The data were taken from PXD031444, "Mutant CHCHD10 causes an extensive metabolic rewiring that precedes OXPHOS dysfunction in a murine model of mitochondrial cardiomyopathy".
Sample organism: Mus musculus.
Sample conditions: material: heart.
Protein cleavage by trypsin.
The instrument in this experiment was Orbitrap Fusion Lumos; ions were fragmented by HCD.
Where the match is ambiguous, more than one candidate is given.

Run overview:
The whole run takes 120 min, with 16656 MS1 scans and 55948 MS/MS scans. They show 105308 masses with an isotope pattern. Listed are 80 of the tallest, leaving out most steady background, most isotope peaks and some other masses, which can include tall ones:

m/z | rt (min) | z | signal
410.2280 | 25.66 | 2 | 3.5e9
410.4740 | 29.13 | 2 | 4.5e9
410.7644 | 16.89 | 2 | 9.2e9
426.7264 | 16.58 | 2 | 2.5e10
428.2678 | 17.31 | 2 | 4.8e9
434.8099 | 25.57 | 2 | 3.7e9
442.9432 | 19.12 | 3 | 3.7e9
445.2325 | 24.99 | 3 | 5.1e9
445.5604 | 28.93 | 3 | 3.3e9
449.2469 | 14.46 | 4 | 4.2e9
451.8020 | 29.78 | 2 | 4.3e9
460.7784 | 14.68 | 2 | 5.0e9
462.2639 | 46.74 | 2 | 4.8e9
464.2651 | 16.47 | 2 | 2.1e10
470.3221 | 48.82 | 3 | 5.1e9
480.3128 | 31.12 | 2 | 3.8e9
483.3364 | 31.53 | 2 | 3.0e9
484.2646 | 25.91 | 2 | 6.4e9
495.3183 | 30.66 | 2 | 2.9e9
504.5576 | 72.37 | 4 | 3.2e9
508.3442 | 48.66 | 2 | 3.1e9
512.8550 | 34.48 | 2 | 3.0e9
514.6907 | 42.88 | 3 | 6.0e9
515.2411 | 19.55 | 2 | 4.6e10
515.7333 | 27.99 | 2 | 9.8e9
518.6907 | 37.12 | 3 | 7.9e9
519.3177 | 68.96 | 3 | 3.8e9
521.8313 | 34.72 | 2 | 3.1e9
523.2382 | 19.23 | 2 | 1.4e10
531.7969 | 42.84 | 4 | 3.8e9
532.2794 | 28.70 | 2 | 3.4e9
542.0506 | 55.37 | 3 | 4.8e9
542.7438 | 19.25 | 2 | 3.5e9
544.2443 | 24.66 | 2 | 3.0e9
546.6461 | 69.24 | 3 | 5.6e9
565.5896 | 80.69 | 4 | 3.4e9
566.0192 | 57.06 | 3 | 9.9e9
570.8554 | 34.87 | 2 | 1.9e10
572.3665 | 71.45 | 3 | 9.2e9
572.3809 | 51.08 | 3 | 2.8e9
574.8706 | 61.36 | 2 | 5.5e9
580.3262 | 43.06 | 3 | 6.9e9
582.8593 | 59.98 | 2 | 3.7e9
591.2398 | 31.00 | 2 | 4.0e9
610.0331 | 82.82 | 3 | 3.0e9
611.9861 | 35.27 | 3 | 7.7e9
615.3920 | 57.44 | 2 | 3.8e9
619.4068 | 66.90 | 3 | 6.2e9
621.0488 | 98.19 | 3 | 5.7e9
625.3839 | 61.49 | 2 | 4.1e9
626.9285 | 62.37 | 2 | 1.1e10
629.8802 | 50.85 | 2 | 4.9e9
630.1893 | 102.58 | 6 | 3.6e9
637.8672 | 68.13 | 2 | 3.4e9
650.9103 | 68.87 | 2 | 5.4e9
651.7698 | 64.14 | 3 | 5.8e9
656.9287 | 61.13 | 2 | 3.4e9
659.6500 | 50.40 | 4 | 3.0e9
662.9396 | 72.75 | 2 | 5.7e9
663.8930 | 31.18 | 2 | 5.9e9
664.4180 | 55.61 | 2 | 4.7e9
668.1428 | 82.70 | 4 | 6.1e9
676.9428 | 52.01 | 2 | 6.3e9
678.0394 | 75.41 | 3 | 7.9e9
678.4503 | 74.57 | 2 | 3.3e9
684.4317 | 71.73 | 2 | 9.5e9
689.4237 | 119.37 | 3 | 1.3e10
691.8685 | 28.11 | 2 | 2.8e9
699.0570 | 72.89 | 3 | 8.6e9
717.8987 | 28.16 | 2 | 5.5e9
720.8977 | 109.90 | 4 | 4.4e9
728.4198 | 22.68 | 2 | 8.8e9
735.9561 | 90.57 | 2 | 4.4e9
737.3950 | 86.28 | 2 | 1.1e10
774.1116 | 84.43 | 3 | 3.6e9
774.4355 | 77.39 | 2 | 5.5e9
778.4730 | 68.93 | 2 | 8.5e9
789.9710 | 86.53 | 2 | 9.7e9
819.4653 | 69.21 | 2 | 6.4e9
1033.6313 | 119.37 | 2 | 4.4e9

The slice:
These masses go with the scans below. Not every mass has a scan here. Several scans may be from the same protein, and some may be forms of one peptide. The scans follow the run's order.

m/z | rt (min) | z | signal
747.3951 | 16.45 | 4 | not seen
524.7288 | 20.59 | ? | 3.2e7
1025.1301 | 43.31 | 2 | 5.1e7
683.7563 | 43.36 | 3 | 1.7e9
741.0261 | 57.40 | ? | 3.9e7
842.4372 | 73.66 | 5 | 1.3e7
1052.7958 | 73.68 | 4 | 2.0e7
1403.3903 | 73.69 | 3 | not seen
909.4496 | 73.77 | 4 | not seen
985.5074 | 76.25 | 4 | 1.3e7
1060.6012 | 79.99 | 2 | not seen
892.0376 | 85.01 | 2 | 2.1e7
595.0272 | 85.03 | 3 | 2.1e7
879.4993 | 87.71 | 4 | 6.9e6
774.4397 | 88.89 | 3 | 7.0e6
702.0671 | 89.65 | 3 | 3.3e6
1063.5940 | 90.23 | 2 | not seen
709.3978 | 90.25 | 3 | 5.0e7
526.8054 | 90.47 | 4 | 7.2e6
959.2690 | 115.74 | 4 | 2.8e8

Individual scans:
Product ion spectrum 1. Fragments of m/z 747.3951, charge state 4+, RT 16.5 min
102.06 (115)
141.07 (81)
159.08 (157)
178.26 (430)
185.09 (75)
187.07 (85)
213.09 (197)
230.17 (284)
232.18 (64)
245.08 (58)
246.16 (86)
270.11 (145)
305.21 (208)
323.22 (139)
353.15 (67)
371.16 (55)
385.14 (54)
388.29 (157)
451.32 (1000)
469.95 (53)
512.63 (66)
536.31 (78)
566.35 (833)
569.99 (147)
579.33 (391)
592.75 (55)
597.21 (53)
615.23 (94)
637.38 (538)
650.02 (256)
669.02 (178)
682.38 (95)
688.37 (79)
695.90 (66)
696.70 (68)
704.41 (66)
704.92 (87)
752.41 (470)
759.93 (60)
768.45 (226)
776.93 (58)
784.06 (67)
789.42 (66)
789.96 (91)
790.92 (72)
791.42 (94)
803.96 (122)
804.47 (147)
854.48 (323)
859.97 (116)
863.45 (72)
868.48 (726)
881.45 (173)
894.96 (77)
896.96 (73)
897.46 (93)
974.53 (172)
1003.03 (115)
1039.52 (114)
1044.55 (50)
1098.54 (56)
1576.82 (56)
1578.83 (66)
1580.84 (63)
Candidate sequences:
- [TMTpro]-QK[TMTpro]QREEQAEPDGTEDADK[TMTpro], probability 0.99
Protein: Myosin-6 (Myh6, Q02566)
Fragment annotation: 451.32 (y1+), 566.35 (y2+), 868.48 (b9++), 637.38 (y3+), 752.41 (y4+), 579.33 (b9+++), 650.02 (b11+++), 768.45 (b7++), 305.21 (tag ion), 213.09 (internal PD), 669.02 (b12+++), 881.45 (y5+), 974.53 (b11++), 159.08 (internal GT), 270.11 (internal PDG), 803.96 (b8++), 859.97 (b9-NH3++), 102.06 (E immonium), 1003.03 (b12++), 1039.52 (y7+), 615.23 (internal PDGTED), 704.92 (b6++ isotope), 187.07 (internal DA), 141.07 (internal GT-H2O), 536.31 (b8+++), 185.09 (internal PD-CO), 863.45 (y5-H2O+), 784.06 (b15+++), 695.90 (b6-NH3++), 704.41 (b6++), 512.63 (b7+++), 759.93 (b7-NH3++), 245.08 (internal ED), 371.16 (internal PDGT), 469.95 (b6+++), 1044.55 (b13-H2O++)

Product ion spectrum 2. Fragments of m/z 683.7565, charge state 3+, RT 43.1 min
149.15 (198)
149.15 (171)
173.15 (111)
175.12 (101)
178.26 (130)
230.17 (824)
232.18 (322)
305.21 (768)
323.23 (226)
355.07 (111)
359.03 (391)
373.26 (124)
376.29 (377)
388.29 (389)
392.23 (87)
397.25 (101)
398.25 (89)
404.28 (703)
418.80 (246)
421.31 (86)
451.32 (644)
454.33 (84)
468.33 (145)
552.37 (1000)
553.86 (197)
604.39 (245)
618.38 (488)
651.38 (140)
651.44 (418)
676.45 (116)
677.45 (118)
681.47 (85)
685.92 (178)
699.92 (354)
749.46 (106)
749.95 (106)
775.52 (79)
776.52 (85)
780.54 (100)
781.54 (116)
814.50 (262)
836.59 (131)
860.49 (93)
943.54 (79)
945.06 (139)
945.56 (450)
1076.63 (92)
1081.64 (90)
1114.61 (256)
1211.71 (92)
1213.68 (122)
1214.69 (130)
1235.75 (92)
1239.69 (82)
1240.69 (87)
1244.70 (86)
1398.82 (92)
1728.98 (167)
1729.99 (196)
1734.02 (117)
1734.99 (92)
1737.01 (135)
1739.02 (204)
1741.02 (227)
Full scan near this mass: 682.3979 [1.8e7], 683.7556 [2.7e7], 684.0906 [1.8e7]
Candidate sequences:
- [TMTpro]-VK[TMTpro]VGNEYVTK[TMTpro], probability 0.99
Protein: Myosin-6 (Myh6, Q02566) (or a close relative)
Fragment annotation: 552.37 (y2+), 305.21 (tag ion), 404.28 (b1+), 451.32 (y1+), 618.38 (b6++), 651.44 (y3+), 376.29 (a1+), 699.92 (b7++), 814.50 (y4+), 1114.61 (y7+), 418.80 (b2++), 553.86 (b5++), 468.33 (b3++), 836.59 (b2+), 1214.69 (y8+ isotope), 1213.68 (y8+), 749.95 (b8++ isotope), 749.46 (b8++), 1398.82 (b7+), 1235.75 (b6+), 943.54 (y5+)

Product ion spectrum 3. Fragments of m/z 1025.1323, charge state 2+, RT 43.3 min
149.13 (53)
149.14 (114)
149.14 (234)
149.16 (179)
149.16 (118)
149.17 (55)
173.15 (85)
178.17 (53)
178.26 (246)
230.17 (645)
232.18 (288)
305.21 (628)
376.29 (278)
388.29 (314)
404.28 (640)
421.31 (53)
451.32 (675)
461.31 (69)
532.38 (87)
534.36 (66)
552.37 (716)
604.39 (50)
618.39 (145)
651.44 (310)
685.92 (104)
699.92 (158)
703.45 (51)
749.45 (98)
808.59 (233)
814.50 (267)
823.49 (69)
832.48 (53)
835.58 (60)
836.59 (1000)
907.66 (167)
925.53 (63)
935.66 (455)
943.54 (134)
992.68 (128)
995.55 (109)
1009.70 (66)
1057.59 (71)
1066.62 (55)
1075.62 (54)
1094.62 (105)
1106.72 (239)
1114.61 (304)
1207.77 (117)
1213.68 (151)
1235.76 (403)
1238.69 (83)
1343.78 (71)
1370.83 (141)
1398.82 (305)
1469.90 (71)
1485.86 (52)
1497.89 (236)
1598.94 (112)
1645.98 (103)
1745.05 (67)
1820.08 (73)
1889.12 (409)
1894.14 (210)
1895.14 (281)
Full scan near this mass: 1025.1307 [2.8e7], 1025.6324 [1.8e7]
Same neutral mass as scan 2, at another charge and at about the same time. Recurring here: that scan's b8++, y1+, y2+, y3+, y4+, y5+, y7+ and y8+.
Candidate sequences:
- [TMTpro]-VK[TMTpro]VGNEYVTK[TMTpro], probability 0.99
Protein: Myosin-6 (Myh6, Q02566) (or a close relative)
Fragment annotation: 836.59 (b2+), 552.37 (y2+), 451.32 (y1+), 404.28 (b1+), 305.21 (tag ion), 935.66 (b3+), 1235.76 (b6+), 651.44 (y3+), 1398.82 (b7+), 1114.61 (y7+), 376.29 (a1+), 814.50 (y4+), 1106.72 (b5+), 1497.89 (b8+), 808.59 (a2+), 907.66 (a3+), 699.92 (b7++), 1213.68 (y8+), 618.39 (b6++), 1370.83 (a7+), 943.54 (y5+), 992.68 (b4+), 1207.77 (a6+), 1598.94 (b9+), 1645.98 (y9+), 749.45 (b8++), 532.38 (internal K[TMTpro]V), 1469.90 (a8+), 1057.59 (y6+), 823.49 (y9++), 534.36 (y2-H2O+), 925.53 (y5-H2O+), 703.45 (internal K[TMTpro]VGN)

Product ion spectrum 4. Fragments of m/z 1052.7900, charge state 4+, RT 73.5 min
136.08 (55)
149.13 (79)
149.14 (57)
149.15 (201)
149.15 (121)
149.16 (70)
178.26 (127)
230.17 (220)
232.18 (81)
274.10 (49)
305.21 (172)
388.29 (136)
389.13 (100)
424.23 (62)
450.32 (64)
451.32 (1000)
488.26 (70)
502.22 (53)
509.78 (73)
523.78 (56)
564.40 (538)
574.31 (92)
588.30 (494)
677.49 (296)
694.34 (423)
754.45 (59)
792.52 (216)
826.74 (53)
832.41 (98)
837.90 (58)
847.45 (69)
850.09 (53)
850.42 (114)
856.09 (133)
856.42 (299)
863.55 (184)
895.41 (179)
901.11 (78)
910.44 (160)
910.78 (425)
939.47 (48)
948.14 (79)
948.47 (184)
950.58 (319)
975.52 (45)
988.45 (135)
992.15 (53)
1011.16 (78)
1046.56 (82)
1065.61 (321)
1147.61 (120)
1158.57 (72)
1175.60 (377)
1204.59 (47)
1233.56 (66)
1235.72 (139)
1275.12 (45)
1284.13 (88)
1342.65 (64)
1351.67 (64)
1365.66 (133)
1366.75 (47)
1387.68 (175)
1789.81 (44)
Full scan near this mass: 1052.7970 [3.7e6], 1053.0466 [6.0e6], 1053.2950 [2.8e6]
Candidate sequences:
- [TMTpro]-QREEQAEPDGTEDADK[TMTpro]SAYLMGLN[Deamidated]SADLLK[TMTpro], probability 0.99
Protein: Myosin-6 (Myh6, Q02566)
Fragment annotation: 451.32 (y1+), 564.40 (y2+), 588.30 (b7++), 910.78 (b19+++ isotope), 694.34 (b9++), 1175.60 (b7+), 1065.61 (y7+), 950.58 (y6+), 856.42 (b18+++ isotope), 677.49 (y3+), 792.52 (y4+), 948.47 (b20+++ isotope), 863.55 (y5+), 895.41 (b13++), 1387.68 (b9+), 305.21 (tag ion), 910.44 (b19+++), 1235.72 (y9+), 988.45 (b15++), 856.09 (b18+++), 1147.61 (a7+), 389.13 (internal N[Deamidated]SAD), 832.41 (b17+++), 1046.56 (b6+), 948.14 (b20+++), 1158.57 (b7-NH3+), 488.26 (b5++), 847.45 (b4+), 424.23 (b4++), 754.45 (internal K[TMTpro]SAY), 837.90 (b12++), 523.78 (b6++), 136.08 (Y immonium), 274.10 (internal DGT), 1204.59 (b16++), 1366.75 (y10+), 975.52 (b5+), 1275.12 (b18-NH3++), 1789.81 (b13+)

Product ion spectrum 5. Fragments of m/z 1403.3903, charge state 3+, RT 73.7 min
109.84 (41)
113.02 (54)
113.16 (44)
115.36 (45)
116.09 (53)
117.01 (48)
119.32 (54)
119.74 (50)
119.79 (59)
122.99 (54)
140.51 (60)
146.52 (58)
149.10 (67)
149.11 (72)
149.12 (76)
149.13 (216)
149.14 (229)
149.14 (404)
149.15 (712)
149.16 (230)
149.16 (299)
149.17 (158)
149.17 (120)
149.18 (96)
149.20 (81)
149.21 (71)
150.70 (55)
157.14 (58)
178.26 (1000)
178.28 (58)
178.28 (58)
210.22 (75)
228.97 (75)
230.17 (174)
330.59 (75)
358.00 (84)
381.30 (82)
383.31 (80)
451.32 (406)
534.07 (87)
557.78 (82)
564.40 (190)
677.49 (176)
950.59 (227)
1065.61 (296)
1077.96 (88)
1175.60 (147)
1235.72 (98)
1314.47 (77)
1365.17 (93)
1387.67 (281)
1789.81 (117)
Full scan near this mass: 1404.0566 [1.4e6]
Same neutral mass as scan 4, in a different charge state and at about the same time. The peaks in common include that scan's b9+, b13+, y1+, y2+, y3+, y6+, y7+ and y9+.
Candidate sequences:
- [TMTpro]-QREEQAEPDGTEDADK[TMTpro]SAYLMGLN[Deamidated]SADLLK[TMTpro], probability 0.90
Protein: Myosin-6 (Myh6, Q02566)
Fragment annotation: 451.32 (y1+), 1065.61 (y7+), 1387.67 (b9+), 950.59 (y6+), 564.40 (y2+), 677.49 (y3+), 1175.60 (b7+), 1789.81 (b13+), 1235.72 (y9+), 1365.17 (b19++)

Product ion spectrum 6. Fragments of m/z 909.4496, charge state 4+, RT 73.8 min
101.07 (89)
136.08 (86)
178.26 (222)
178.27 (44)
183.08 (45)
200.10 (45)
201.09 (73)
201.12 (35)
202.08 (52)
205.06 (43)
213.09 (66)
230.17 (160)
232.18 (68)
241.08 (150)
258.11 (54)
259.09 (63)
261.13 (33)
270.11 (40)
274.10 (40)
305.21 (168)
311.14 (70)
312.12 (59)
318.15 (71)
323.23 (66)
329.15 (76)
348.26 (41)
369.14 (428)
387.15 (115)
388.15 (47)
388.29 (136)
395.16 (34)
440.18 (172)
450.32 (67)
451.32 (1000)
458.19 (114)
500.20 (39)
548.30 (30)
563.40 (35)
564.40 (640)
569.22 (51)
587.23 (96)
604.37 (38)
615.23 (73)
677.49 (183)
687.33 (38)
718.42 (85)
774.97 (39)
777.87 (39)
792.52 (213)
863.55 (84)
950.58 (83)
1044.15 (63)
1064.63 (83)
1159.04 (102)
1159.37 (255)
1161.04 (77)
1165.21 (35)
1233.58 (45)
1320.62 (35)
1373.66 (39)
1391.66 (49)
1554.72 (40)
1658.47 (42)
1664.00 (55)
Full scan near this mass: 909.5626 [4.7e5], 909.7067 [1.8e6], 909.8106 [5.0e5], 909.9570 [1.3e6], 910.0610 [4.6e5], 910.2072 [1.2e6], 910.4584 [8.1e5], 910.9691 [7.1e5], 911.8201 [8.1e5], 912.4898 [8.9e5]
Compared with scan 4, the neutral mass is about 573.36 Da lighter. The peaks in common include scan 4's y1+, y2+, y3+, y4+, y5+ and y6+.
Candidate sequences:
- EEQAEPDGTEDADK[TMTpro]SAYLM[Oxidation]GLNSADLLK[TMTpro], probability 0.80
- EEQAEP[Oxidation]DGTEDADK[TMTpro]SAYLMGLNSADLLK[TMTpro], probability 0.10
Same sequence; the site is what is uncertain.
Protein: Myosin-6 (Myh6, Q02566)
Fragment annotation under the best match: 451.32 (y1+), 564.40 (y2+), 369.14 (b3-H2O+), 792.52 (y4+), 677.49 (y3+), 440.18 (b4-H2O+), 305.21 (tag ion), 241.08 (b2-H2O+), 387.15 (b3+), 458.19 (b4+), 587.23 (b5+), 101.07 (Q immonium), 136.08 (Y immonium), 863.55 (y5+), 950.58 (y6+), 1064.63 (y7+), 329.15 (internal EQA), 201.09 (internal AE), 615.23 (internal PDGTED), 318.15 (internal LM[Oxidation]G), 311.14 (internal EQA-H2O), 213.09 (internal PD), 259.09 (b2+), 258.11 (internal EQ), 202.08 (internal NS), 569.22 (b5-H2O+), 388.15 (internal NSAD), 183.08 (internal AE-H2O), 200.10 (internal QA), 205.06 (internal M[Oxidation]G), 274.10 (internal DGT), 270.11 (internal PDG), 500.20 (internal PDGTE), 261.13 (internal LM[Oxidation])

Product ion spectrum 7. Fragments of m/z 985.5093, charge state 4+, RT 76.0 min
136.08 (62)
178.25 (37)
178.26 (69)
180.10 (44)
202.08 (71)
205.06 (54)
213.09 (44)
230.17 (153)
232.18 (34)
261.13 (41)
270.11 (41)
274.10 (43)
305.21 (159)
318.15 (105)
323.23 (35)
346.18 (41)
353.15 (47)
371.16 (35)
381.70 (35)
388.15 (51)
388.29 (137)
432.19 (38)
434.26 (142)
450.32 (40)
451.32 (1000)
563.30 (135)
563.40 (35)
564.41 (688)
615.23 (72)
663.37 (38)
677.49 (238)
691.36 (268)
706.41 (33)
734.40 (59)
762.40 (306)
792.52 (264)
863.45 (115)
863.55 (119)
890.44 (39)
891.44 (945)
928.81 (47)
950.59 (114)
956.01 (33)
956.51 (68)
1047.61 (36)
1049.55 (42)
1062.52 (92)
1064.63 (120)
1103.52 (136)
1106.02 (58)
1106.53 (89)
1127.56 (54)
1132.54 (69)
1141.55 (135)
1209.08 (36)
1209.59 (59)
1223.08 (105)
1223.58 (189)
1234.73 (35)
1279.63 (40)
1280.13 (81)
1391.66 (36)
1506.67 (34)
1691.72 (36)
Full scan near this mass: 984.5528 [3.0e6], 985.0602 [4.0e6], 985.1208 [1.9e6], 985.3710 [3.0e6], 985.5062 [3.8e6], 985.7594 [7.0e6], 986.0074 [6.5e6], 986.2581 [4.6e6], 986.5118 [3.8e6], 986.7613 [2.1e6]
Against scan 4, this peptide measures about 269.12 Da lighter. Recurring here: scan 4's y1+, y2+, y3+, y4+, y5+ and y6+.
Candidate sequences:
- [TMTpro]-EEQAEPDGTEDADK[TMTpro]SAYLM[Oxidation]GLNSADLLK[TMTpro], probability 0.99
Protein: Myosin-6 (Myh6, Q02566)
Fragment annotation: 451.32 (y1+), 891.44 (b5+), 564.41 (y2+), 762.40 (b4+), 691.36 (b3+), 792.52 (y4+), 677.49 (y3+), 1223.58 (b17++ isotope), 305.21 (tag ion), 434.26 (b1+), 1103.52 (b7+), 563.30 (b2+), 1141.55 (b16++), 1064.63 (y7+), 863.55 (y5+), 863.45 (a5+), 950.59 (y6+), 1223.08 (b17++), 318.15 (internal LM[Oxidation]G), 1062.52 (b14++), 1280.13 (b18++ isotope), 615.23 (internal PDGTED), 202.08 (internal NS), 1132.54 (b16-H2O++), 136.08 (Y immonium), 734.40 (a4+), 205.06 (internal M[Oxidation]G), 388.15 (internal NSAD), 213.09 (internal PD), 274.10 (internal DGT), 270.11 (internal PDG), 261.13 (internal LM[Oxidation]), 1279.63 (b18++), 432.19 (internal M[Oxidation]GLN), 663.37 (a3+), 1047.61 (y7-NH3+), 1691.72 (b13+), 371.16 (internal PDGT), 1234.73 (y9+), 706.41 (internal ADK[TMTpro]S)

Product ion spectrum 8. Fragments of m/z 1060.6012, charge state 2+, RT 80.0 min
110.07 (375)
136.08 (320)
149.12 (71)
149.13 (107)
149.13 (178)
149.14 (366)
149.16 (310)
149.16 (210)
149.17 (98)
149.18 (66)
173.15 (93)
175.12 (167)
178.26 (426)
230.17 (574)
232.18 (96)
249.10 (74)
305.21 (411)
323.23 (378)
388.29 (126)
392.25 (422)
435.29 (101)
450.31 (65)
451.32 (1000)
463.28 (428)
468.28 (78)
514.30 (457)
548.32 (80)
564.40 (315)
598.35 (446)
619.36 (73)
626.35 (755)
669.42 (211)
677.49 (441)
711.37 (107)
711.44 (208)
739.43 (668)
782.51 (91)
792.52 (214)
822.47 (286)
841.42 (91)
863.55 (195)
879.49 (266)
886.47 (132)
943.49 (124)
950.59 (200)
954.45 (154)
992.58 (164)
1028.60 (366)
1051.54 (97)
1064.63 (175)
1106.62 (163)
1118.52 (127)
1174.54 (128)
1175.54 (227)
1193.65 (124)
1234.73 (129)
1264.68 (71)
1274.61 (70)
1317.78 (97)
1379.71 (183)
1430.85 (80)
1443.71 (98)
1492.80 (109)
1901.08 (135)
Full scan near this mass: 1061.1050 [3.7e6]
Against scan 7, this peptide measures about 1818.82 Da lighter. Recurring here: scan 7's y1+, y2+, y3+, y4+, y5+, y6+, y7+ and y9+.
Candidate sequences:
- [TMTpro]-SAYLM[Oxidation]GLNSADLLK[TMTpro], probability 0.99
Protein: Myosin-6 (Myh6, Q02566) (or a close relative)
Fragment annotation: 451.32 (y1+), 626.35 (b3+), 739.43 (b4+), 598.35 (a3+), 677.49 (y3+), 463.28 (b2+), 392.25 (b1+), 305.21 (tag ion), 1028.60 (p-CH4SO++), 136.08 (Y immonium), 564.40 (y2+), 822.47 (b5-CH4SO+), 879.49 (b6-CH4SO+), 792.52 (y4+), 711.44 (a4+), 950.59 (y6+), 863.55 (y5+), 1379.71 (b11-CH4SO+), 1064.63 (y7+), 992.58 (b7-CH4SO+), 1106.62 (b8-CH4SO+), 886.47 (b5+), 1234.73 (y9+), 943.49 (b6+), 1193.65 (b9-CH4SO+), 1492.80 (b12-CH4SO+), 435.29 (a2+), 1443.71 (b11+), 1317.78 (y10-CH4SO+), 1430.85 (y11-CH4SO+), 1264.68 (b10-CH4SO+)

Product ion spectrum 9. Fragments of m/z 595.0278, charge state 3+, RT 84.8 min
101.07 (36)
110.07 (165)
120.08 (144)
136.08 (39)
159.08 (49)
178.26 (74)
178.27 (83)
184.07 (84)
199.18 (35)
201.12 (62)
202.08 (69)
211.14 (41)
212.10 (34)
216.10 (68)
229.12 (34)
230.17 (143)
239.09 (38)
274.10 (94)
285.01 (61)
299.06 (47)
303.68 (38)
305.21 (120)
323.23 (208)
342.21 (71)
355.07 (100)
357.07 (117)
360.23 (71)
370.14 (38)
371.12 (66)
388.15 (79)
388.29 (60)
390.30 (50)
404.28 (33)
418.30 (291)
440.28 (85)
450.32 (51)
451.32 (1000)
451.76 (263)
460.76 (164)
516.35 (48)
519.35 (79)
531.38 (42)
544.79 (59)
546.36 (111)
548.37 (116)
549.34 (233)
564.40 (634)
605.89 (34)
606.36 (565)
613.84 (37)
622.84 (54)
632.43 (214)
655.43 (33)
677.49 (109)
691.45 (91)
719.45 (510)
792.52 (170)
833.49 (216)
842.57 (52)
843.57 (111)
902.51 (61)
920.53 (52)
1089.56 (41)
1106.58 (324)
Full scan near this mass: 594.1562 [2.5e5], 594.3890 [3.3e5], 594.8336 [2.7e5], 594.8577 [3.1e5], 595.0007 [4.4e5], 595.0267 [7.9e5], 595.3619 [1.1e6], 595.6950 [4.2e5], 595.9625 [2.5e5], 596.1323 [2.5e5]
Against scan 8, the neutral mass is about 337.13 Da lighter. Shared peaks include scan 8's y1+, y2+, y3+ and y4+. Shifted by that mass: scan 8's b5+ to 549.34 (b2+ here), b6+ to 606.36 (b3+ here), b11+ to 1106.58 (b8+ here).
Candidate sequences:
- [TMTpro]-LMGLNSADLLK[TMTpro], probability 0.99
Protein: Myosin-6 (Myh6, Q02566) (or a close relative)
Fragment annotation: 451.32 (y1+), 564.40 (y2+), 606.36 (b3+), 719.45 (b4+), 1106.58 (b8+), 418.30 (b1+), 549.34 (b2+), 833.49 (b5+), 792.52 (y4+), 305.21 (tag ion), 677.49 (y3+), 274.10 (internal SAD), 691.45 (a4+), 184.07 (internal NS-H2O), 388.15 (internal NSAD), 202.08 (internal NS), 201.12 (internal DL-CO), 902.51 (b6-H2O+), 920.53 (b6+), 390.30 (a1+), 159.08 (internal SA), 1089.56 (b8-NH3+), 229.12 (internal DL)

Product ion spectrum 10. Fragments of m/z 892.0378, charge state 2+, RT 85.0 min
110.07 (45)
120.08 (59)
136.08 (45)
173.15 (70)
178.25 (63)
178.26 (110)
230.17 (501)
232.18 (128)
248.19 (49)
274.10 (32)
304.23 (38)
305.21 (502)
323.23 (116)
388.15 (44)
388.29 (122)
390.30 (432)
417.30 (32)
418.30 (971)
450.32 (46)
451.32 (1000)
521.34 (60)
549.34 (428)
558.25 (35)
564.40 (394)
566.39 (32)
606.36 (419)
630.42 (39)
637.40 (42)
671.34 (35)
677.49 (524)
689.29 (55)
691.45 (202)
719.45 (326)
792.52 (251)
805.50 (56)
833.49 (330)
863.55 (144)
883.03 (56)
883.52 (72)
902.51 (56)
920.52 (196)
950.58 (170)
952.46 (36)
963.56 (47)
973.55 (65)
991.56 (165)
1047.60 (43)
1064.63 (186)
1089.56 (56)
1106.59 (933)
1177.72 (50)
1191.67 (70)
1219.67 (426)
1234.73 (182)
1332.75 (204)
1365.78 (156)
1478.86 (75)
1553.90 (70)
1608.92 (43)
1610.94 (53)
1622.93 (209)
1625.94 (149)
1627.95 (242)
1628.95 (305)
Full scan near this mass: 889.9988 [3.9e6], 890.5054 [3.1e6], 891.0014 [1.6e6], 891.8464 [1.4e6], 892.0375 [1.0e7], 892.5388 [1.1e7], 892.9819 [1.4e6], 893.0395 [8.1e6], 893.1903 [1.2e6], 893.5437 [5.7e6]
The same neutral mass as scan 9, in a different charge state and at about the same time. The peaks in common include scan 9's b4+, b5+, b6+, b8+, y1+, y2+, y3+ and y4+.
Candidate sequences:
- [TMTpro]-LMGLNSADLLK[TMTpro], probability 0.99
Protein: Myosin-6 (Myh6, Q02566) (or a close relative)
Fragment annotation: 451.32 (y1+), 418.30 (b1+), 1106.59 (b8+), 677.49 (y3+), 305.21 (tag ion), 390.30 (a1+), 549.34 (b2+), 1219.67 (b9+), 606.36 (b3+), 564.40 (y2+), 833.49 (b5+), 719.45 (b4+), 792.52 (y4+), 1332.75 (b10+), 691.45 (a4+), 920.52 (b6+), 1064.63 (y7+), 1234.73 (y9+), 950.58 (y6+), 991.56 (b7+), 1365.78 (y10+), 863.55 (y5+), 883.52 (p-NH3++), 1191.67 (a9+), 973.55 (b7-H2O+), 521.34 (a2+), 902.51 (b6-H2O+), 1089.56 (b8-NH3+), 883.03 (p-H2O++), 1177.72 (y8+), 963.56 (a7+), 388.15 (internal NSAD), 1047.60 (y7-NH3+), 274.10 (internal SAD)

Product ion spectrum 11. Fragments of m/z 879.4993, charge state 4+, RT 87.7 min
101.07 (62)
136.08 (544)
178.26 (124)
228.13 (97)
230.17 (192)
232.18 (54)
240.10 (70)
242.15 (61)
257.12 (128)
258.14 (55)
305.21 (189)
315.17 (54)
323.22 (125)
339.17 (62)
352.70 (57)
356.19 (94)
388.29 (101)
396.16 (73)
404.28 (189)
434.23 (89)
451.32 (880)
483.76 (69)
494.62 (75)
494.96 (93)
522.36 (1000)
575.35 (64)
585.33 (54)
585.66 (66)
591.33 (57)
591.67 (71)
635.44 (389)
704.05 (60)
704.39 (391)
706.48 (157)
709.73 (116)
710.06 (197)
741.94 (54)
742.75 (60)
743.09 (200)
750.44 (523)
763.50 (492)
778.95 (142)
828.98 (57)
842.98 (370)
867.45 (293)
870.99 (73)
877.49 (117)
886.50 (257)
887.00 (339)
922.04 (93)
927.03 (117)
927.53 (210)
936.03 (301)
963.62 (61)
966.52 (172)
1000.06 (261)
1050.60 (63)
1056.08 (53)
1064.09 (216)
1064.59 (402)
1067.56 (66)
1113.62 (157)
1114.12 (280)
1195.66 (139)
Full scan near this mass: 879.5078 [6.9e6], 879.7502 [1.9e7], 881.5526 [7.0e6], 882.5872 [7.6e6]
Candidate sequences:
- [TMTpro]-VGNEYVTK[TMTpro]GQSVQQVYYSIGALAK[TMTpro], probability 0.99
Protein: Myosin-6 (Myh6, Q02566)
Fragment annotation: 522.36 (y2+), 451.32 (y1+), 136.08 (Y immonium), 750.44 (b8++), 763.50 (y5+), 1064.59 (b14++ isotope), 704.39 (b4+), 635.44 (y3+), 842.98 (b10++), 887.00 (b11++ isotope), 936.03 (b12++), 867.45 (b5+), 1114.12 (b15++ isotope), 1000.06 (b13++), 886.50 (b11++), 1064.09 (b14++), 927.53 (b12-H2O++ isotope), 404.28 (b1+), 305.21 (tag ion), 966.52 (b6+), 706.48 (y4+), 1113.62 (b15++), 778.95 (b9++), 257.12 (internal QQ), 927.03 (b12-H2O++), 877.49 (b11-H2O++), 228.13 (internal VQ), 356.19 (internal VQQ), 1067.56 (b7+), 575.35 (b3+), 101.07 (Q immonium), 242.15 (internal IGA), 963.62 (y7+), 258.14 (internal SIG), 315.17 (internal QSV)

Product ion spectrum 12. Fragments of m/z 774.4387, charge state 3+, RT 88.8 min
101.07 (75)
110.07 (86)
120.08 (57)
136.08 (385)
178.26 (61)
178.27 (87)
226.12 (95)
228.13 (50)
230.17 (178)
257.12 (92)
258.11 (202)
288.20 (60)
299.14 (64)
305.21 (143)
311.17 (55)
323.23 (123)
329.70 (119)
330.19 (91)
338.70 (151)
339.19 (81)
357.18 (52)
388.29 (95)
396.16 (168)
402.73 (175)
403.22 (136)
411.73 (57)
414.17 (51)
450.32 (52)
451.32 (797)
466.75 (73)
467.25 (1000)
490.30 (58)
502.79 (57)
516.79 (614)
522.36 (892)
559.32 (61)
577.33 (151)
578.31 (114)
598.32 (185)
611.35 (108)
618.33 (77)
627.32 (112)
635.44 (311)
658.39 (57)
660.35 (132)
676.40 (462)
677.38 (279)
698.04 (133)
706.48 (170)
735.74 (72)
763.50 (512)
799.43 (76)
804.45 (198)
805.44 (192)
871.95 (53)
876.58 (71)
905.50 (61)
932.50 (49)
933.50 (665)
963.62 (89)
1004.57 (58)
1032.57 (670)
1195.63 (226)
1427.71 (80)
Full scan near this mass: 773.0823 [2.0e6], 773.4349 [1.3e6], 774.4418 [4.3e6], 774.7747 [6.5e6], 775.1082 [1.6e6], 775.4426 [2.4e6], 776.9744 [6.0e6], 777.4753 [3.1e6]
Compared with scan 11, this peptide measures about 1193.67 Da lighter. The peaks in common include that scan's y1+, y2+, y3+, y4+, y5+ and y7+.
Candidate sequences:
- [TMTpro]-GQSVQQ[Deamidated]VYYSIGALAK[TMTpro], probability 0.60
- [TMTpro]-GQSVQ[Deamidated]QVYYSIGALAK[TMTpro], probability 0.40
Same sequence; the site is what is uncertain.
Protein: Myosin-6 (Myh6, Q02566)
Fragment annotation under the best match: 522.36 (y2+), 451.32 (y1+), 1032.57 (b7+), 933.50 (b6+), 763.50 (y5+), 676.40 (b4+), 136.08 (Y immonium), 635.44 (y3+), 1195.63 (b8+), 258.11 (internal QQ[Deamidated]), 804.45 (b5+), 706.48 (y4+), 396.16 (internal YYS-H2O), 577.33 (b3+), 305.21 (tag ion), 963.62 (y7+), 1427.71 (b10-H2O+), 101.07 (Q immonium), 876.58 (y6+), 905.50 (a6+), 559.32 (b3-H2O+), 490.30 (b2+), 1004.57 (a7+), 658.39 (b4-H2O+), 357.18 (internal VQQ[Deamidated]), 414.17 (internal YYS), 228.13 (internal VQ)

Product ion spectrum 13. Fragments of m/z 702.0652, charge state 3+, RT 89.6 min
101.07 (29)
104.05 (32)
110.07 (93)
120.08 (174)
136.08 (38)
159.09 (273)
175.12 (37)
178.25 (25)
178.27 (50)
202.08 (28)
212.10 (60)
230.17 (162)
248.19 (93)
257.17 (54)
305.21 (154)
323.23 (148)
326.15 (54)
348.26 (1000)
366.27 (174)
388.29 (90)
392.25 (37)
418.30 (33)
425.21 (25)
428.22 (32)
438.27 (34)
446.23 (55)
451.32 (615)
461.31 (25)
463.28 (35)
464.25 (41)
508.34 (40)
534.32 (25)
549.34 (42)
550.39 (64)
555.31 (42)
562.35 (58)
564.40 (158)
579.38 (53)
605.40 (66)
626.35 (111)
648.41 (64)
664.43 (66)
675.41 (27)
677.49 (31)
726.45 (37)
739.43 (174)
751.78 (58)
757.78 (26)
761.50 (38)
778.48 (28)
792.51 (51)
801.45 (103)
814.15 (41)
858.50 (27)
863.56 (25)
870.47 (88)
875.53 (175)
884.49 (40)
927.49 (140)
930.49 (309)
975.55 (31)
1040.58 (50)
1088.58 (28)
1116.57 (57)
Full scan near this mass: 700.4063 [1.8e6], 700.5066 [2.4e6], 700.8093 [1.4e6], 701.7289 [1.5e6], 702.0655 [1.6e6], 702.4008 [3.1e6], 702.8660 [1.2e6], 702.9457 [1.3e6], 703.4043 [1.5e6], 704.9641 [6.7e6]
Compared with scan 8, the neutral mass is about 16.01 Da lighter. Shared peaks include that scan's b2+, b3+, b4+, y1+, y2+, y3+, y4+ and y5+. Shifted by that mass: scan 8's b5+ to 870.47.
Candidate sequences:
- [TMTpro]-SAYLMGLNSADLLK[TMTpro], probability 0.90
Protein: Myosin-6 (Myh6, Q02566) (or a close relative)
Fragment annotation: 451.32 (y1+), 739.43 (b4+), 564.40 (y2+), 305.21 (tag ion), 927.49 (b6+), 626.35 (b3+), 870.47 (b5+), 792.51 (y4+), 1040.58 (b7+), 136.08 (Y immonium), 392.25 (b1+), 463.28 (b2+), 104.05 (M immonium), 677.49 (y3+), 863.56 (y5+)

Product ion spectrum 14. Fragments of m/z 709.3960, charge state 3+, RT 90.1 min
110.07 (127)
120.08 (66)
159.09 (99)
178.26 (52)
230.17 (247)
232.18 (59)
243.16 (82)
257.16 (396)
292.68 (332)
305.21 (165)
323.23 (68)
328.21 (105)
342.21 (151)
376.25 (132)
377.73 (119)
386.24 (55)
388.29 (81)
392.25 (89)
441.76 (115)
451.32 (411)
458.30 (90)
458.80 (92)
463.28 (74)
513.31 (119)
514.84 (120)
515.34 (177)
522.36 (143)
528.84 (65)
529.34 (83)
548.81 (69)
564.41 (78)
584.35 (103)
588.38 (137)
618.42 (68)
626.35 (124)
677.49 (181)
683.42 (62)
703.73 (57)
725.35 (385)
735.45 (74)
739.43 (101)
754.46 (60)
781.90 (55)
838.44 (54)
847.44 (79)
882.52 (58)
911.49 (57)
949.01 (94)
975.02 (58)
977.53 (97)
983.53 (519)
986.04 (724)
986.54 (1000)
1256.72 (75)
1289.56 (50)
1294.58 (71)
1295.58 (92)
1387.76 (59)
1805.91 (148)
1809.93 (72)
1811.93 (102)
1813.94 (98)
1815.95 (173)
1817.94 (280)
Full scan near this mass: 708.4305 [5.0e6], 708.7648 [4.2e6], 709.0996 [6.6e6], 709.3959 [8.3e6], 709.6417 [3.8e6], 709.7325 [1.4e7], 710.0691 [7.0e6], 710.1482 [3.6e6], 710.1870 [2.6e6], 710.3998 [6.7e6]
Candidate sequences:
- [TMTpro]-SAYLMGLNSADLLK[TMTpro] with a sodium ion in place of a proton (+21.982 Da) (unlocalised), probability 0.40
Protein: Myosin-6 (Myh6, Q02566) (or a close relative), if the peptide is right
Fragment annotation: 451.32 (y1+), 677.49 (y3+), 305.21 (tag ion), 626.35 (b3+), 739.43 (b4+), 392.25 (b1+), 564.41 (y2+), 1256.72 (y9+), 463.28 (b2+), 1387.76 (y10+), 703.73 (p-NH3+++)

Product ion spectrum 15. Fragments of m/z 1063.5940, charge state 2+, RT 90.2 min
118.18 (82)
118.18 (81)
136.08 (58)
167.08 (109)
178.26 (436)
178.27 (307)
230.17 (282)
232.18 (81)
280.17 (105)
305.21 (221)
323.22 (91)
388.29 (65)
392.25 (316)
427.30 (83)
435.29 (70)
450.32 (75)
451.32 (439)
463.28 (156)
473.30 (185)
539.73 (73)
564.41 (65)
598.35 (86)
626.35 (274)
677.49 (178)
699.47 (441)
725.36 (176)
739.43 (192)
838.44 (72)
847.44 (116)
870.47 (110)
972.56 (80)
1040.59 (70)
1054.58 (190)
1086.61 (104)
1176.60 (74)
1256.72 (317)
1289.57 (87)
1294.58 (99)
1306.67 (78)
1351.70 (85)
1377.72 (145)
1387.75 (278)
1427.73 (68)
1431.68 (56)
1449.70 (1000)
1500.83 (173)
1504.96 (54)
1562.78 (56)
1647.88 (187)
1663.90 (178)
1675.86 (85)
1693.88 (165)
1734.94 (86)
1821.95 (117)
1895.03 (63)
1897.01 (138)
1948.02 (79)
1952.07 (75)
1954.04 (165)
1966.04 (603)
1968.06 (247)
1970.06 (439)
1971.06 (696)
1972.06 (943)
Relative to scan 13, this peptide measures about 22.00 Da heavier. Recurring here: scan 13's b1+, b2+, b3+, b4+, b5+, y1+, y2+ and y3+.
Candidate sequences:
- [TMTpro]-SAYLMGLNSADLLK[TMTpro] with a sodium ion in place of a proton (+21.982 Da) (unlocalised), probability 0.90
Protein: Myosin-6 (Myh6, Q02566) (or a close relative)
Fragment annotation: 1449.70 (b11+), 451.32 (y1+), 1256.72 (y9+), 392.25 (b1+), 1387.75 (y10+), 626.35 (b3+), 305.21 (tag ion), 739.43 (b4+), 1054.58 (p-H2O++), 677.49 (y3+), 1663.90 (y12+), 1500.83 (y11+), 463.28 (b2+), 870.47 (b5+), 1086.61 (y7+), 598.35 (a3+), 1734.94 (y13+), 1675.86 (b13+), 972.56 (y6+), 435.29 (a2+), 564.41 (y2+), 136.08 (Y immonium), 1562.78 (b12+), 1431.68 (b11-H2O+)

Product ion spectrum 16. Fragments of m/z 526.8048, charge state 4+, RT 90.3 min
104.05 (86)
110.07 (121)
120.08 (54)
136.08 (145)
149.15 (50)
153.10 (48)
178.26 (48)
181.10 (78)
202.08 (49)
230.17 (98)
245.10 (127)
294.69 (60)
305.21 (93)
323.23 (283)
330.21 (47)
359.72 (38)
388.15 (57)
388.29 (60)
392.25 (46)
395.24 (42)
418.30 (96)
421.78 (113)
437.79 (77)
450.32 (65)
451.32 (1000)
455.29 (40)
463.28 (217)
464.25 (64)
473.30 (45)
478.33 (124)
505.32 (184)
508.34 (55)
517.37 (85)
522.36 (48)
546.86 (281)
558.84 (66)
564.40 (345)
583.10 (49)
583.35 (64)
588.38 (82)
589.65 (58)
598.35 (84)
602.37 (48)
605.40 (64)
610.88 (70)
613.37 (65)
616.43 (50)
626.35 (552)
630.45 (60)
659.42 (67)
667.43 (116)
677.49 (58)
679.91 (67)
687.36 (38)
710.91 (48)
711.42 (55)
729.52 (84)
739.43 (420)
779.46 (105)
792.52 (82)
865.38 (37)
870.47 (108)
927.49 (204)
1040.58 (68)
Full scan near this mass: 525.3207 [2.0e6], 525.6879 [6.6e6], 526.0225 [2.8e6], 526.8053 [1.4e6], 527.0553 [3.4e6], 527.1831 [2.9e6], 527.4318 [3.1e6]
Same neutral mass as scan 13, in a different charge state. Recurring here: that scan's b4+, b5+, b6+, b7+, y1+, y2+, y3+ and y4+.
Candidate sequences:
- [TMTpro]-SAYLMGLNSADLLK[TMTpro], probability 0.99
Protein: Myosin-6 (Myh6, Q02566) (or a close relative)
Fragment annotation: 451.32 (y1+), 626.35 (b3+), 739.43 (b4+), 564.40 (y2+), 463.28 (b2+), 927.49 (b6+), 136.08 (Y immonium), 870.47 (b5+), 305.21 (tag ion), 104.05 (M immonium), 598.35 (a3+), 792.52 (y4+), 1040.58 (b7+), 677.49 (y3+), 388.15 (internal NSAD), 202.08 (internal NS), 392.25 (b1+)

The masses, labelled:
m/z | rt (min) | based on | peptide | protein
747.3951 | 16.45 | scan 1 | [TMTpro]-QK[TMTpro]QREEQAEPDGTEDADK[TMTpro] | Myh6
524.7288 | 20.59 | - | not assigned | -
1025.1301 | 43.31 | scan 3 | [TMTpro]-VK[TMTpro]VGNEYVTK[TMTpro] | Myh6 (or a close relative)
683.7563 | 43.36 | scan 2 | [TMTpro]-VK[TMTpro]VGNEYVTK[TMTpro] | Myh6 (or a close relative)
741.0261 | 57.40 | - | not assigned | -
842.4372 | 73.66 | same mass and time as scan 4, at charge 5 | [TMTpro]-QREEQAEPDGTEDADK[TMTpro]SAYLMGLN[Deamidated]SADLLK[TMTpro] | Myh6
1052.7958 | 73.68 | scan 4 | [TMTpro]-QREEQAEPDGTEDADK[TMTpro]SAYLMGLN[Deamidated]SADLLK[TMTpro] | Myh6
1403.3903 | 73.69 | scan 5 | [TMTpro]-QREEQAEPDGTEDADK[TMTpro]SAYLMGLN[Deamidated]SADLLK[TMTpro] | Myh6
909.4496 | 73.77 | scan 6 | EEQAEPDGTEDADK[TMTpro]SAYLM[Oxidation]GLNSADLLK[TMTpro] (site uncertain) | Myh6
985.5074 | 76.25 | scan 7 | [TMTpro]-EEQAEPDGTEDADK[TMTpro]SAYLM[Oxidation]GLNSADLLK[TMTpro] | Myh6
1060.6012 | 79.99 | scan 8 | [TMTpro]-SAYLM[Oxidation]GLNSADLLK[TMTpro] | Myh6 (or a close relative)
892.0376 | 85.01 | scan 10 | [TMTpro]-LMGLNSADLLK[TMTpro] | Myh6 (or a close relative)
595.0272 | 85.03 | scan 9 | [TMTpro]-LMGLNSADLLK[TMTpro] | Myh6 (or a close relative)
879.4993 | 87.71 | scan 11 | [TMTpro]-VGNEYVTK[TMTpro]GQSVQQVYYSIGALAK[TMTpro] | Myh6
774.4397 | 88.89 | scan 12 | [TMTpro]-GQSVQQ[Deamidated]VYYSIGALAK[TMTpro] (site uncertain) | Myh6
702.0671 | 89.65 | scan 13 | [TMTpro]-SAYLMGLNSADLLK[TMTpro] | Myh6 (or a close relative)
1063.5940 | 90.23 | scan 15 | [TMTpro]-SAYLMGLNSADLLK[TMTpro] with a sodium ion in place of a proton (+21.982 Da) (unlocalised) | Myh6 (or a close relative)
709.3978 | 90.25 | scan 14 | [TMTpro]-SAYLMGLNSADLLK[TMTpro], carrying a sodium ion in place of a proton (+21.982 Da) at an undetermined site (only a guess) | Myh6 (or a close relative), if the peptide is right
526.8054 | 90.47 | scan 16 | [TMTpro]-SAYLMGLNSADLLK[TMTpro] | Myh6 (or a close relative)
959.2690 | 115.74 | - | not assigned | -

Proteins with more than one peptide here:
- Scans 1, 2, 3, 4, 5, 6, 7, 8, 9, 10, 11, 12, 13, 15 and 16: 8 peptides of Myosin-6 (Myh6, Q02566). These scans cover residues 367-398 and 405-430 of its 1938 residues. 3 of the peptides could also come from a close relative. Scan 14 may belong here too.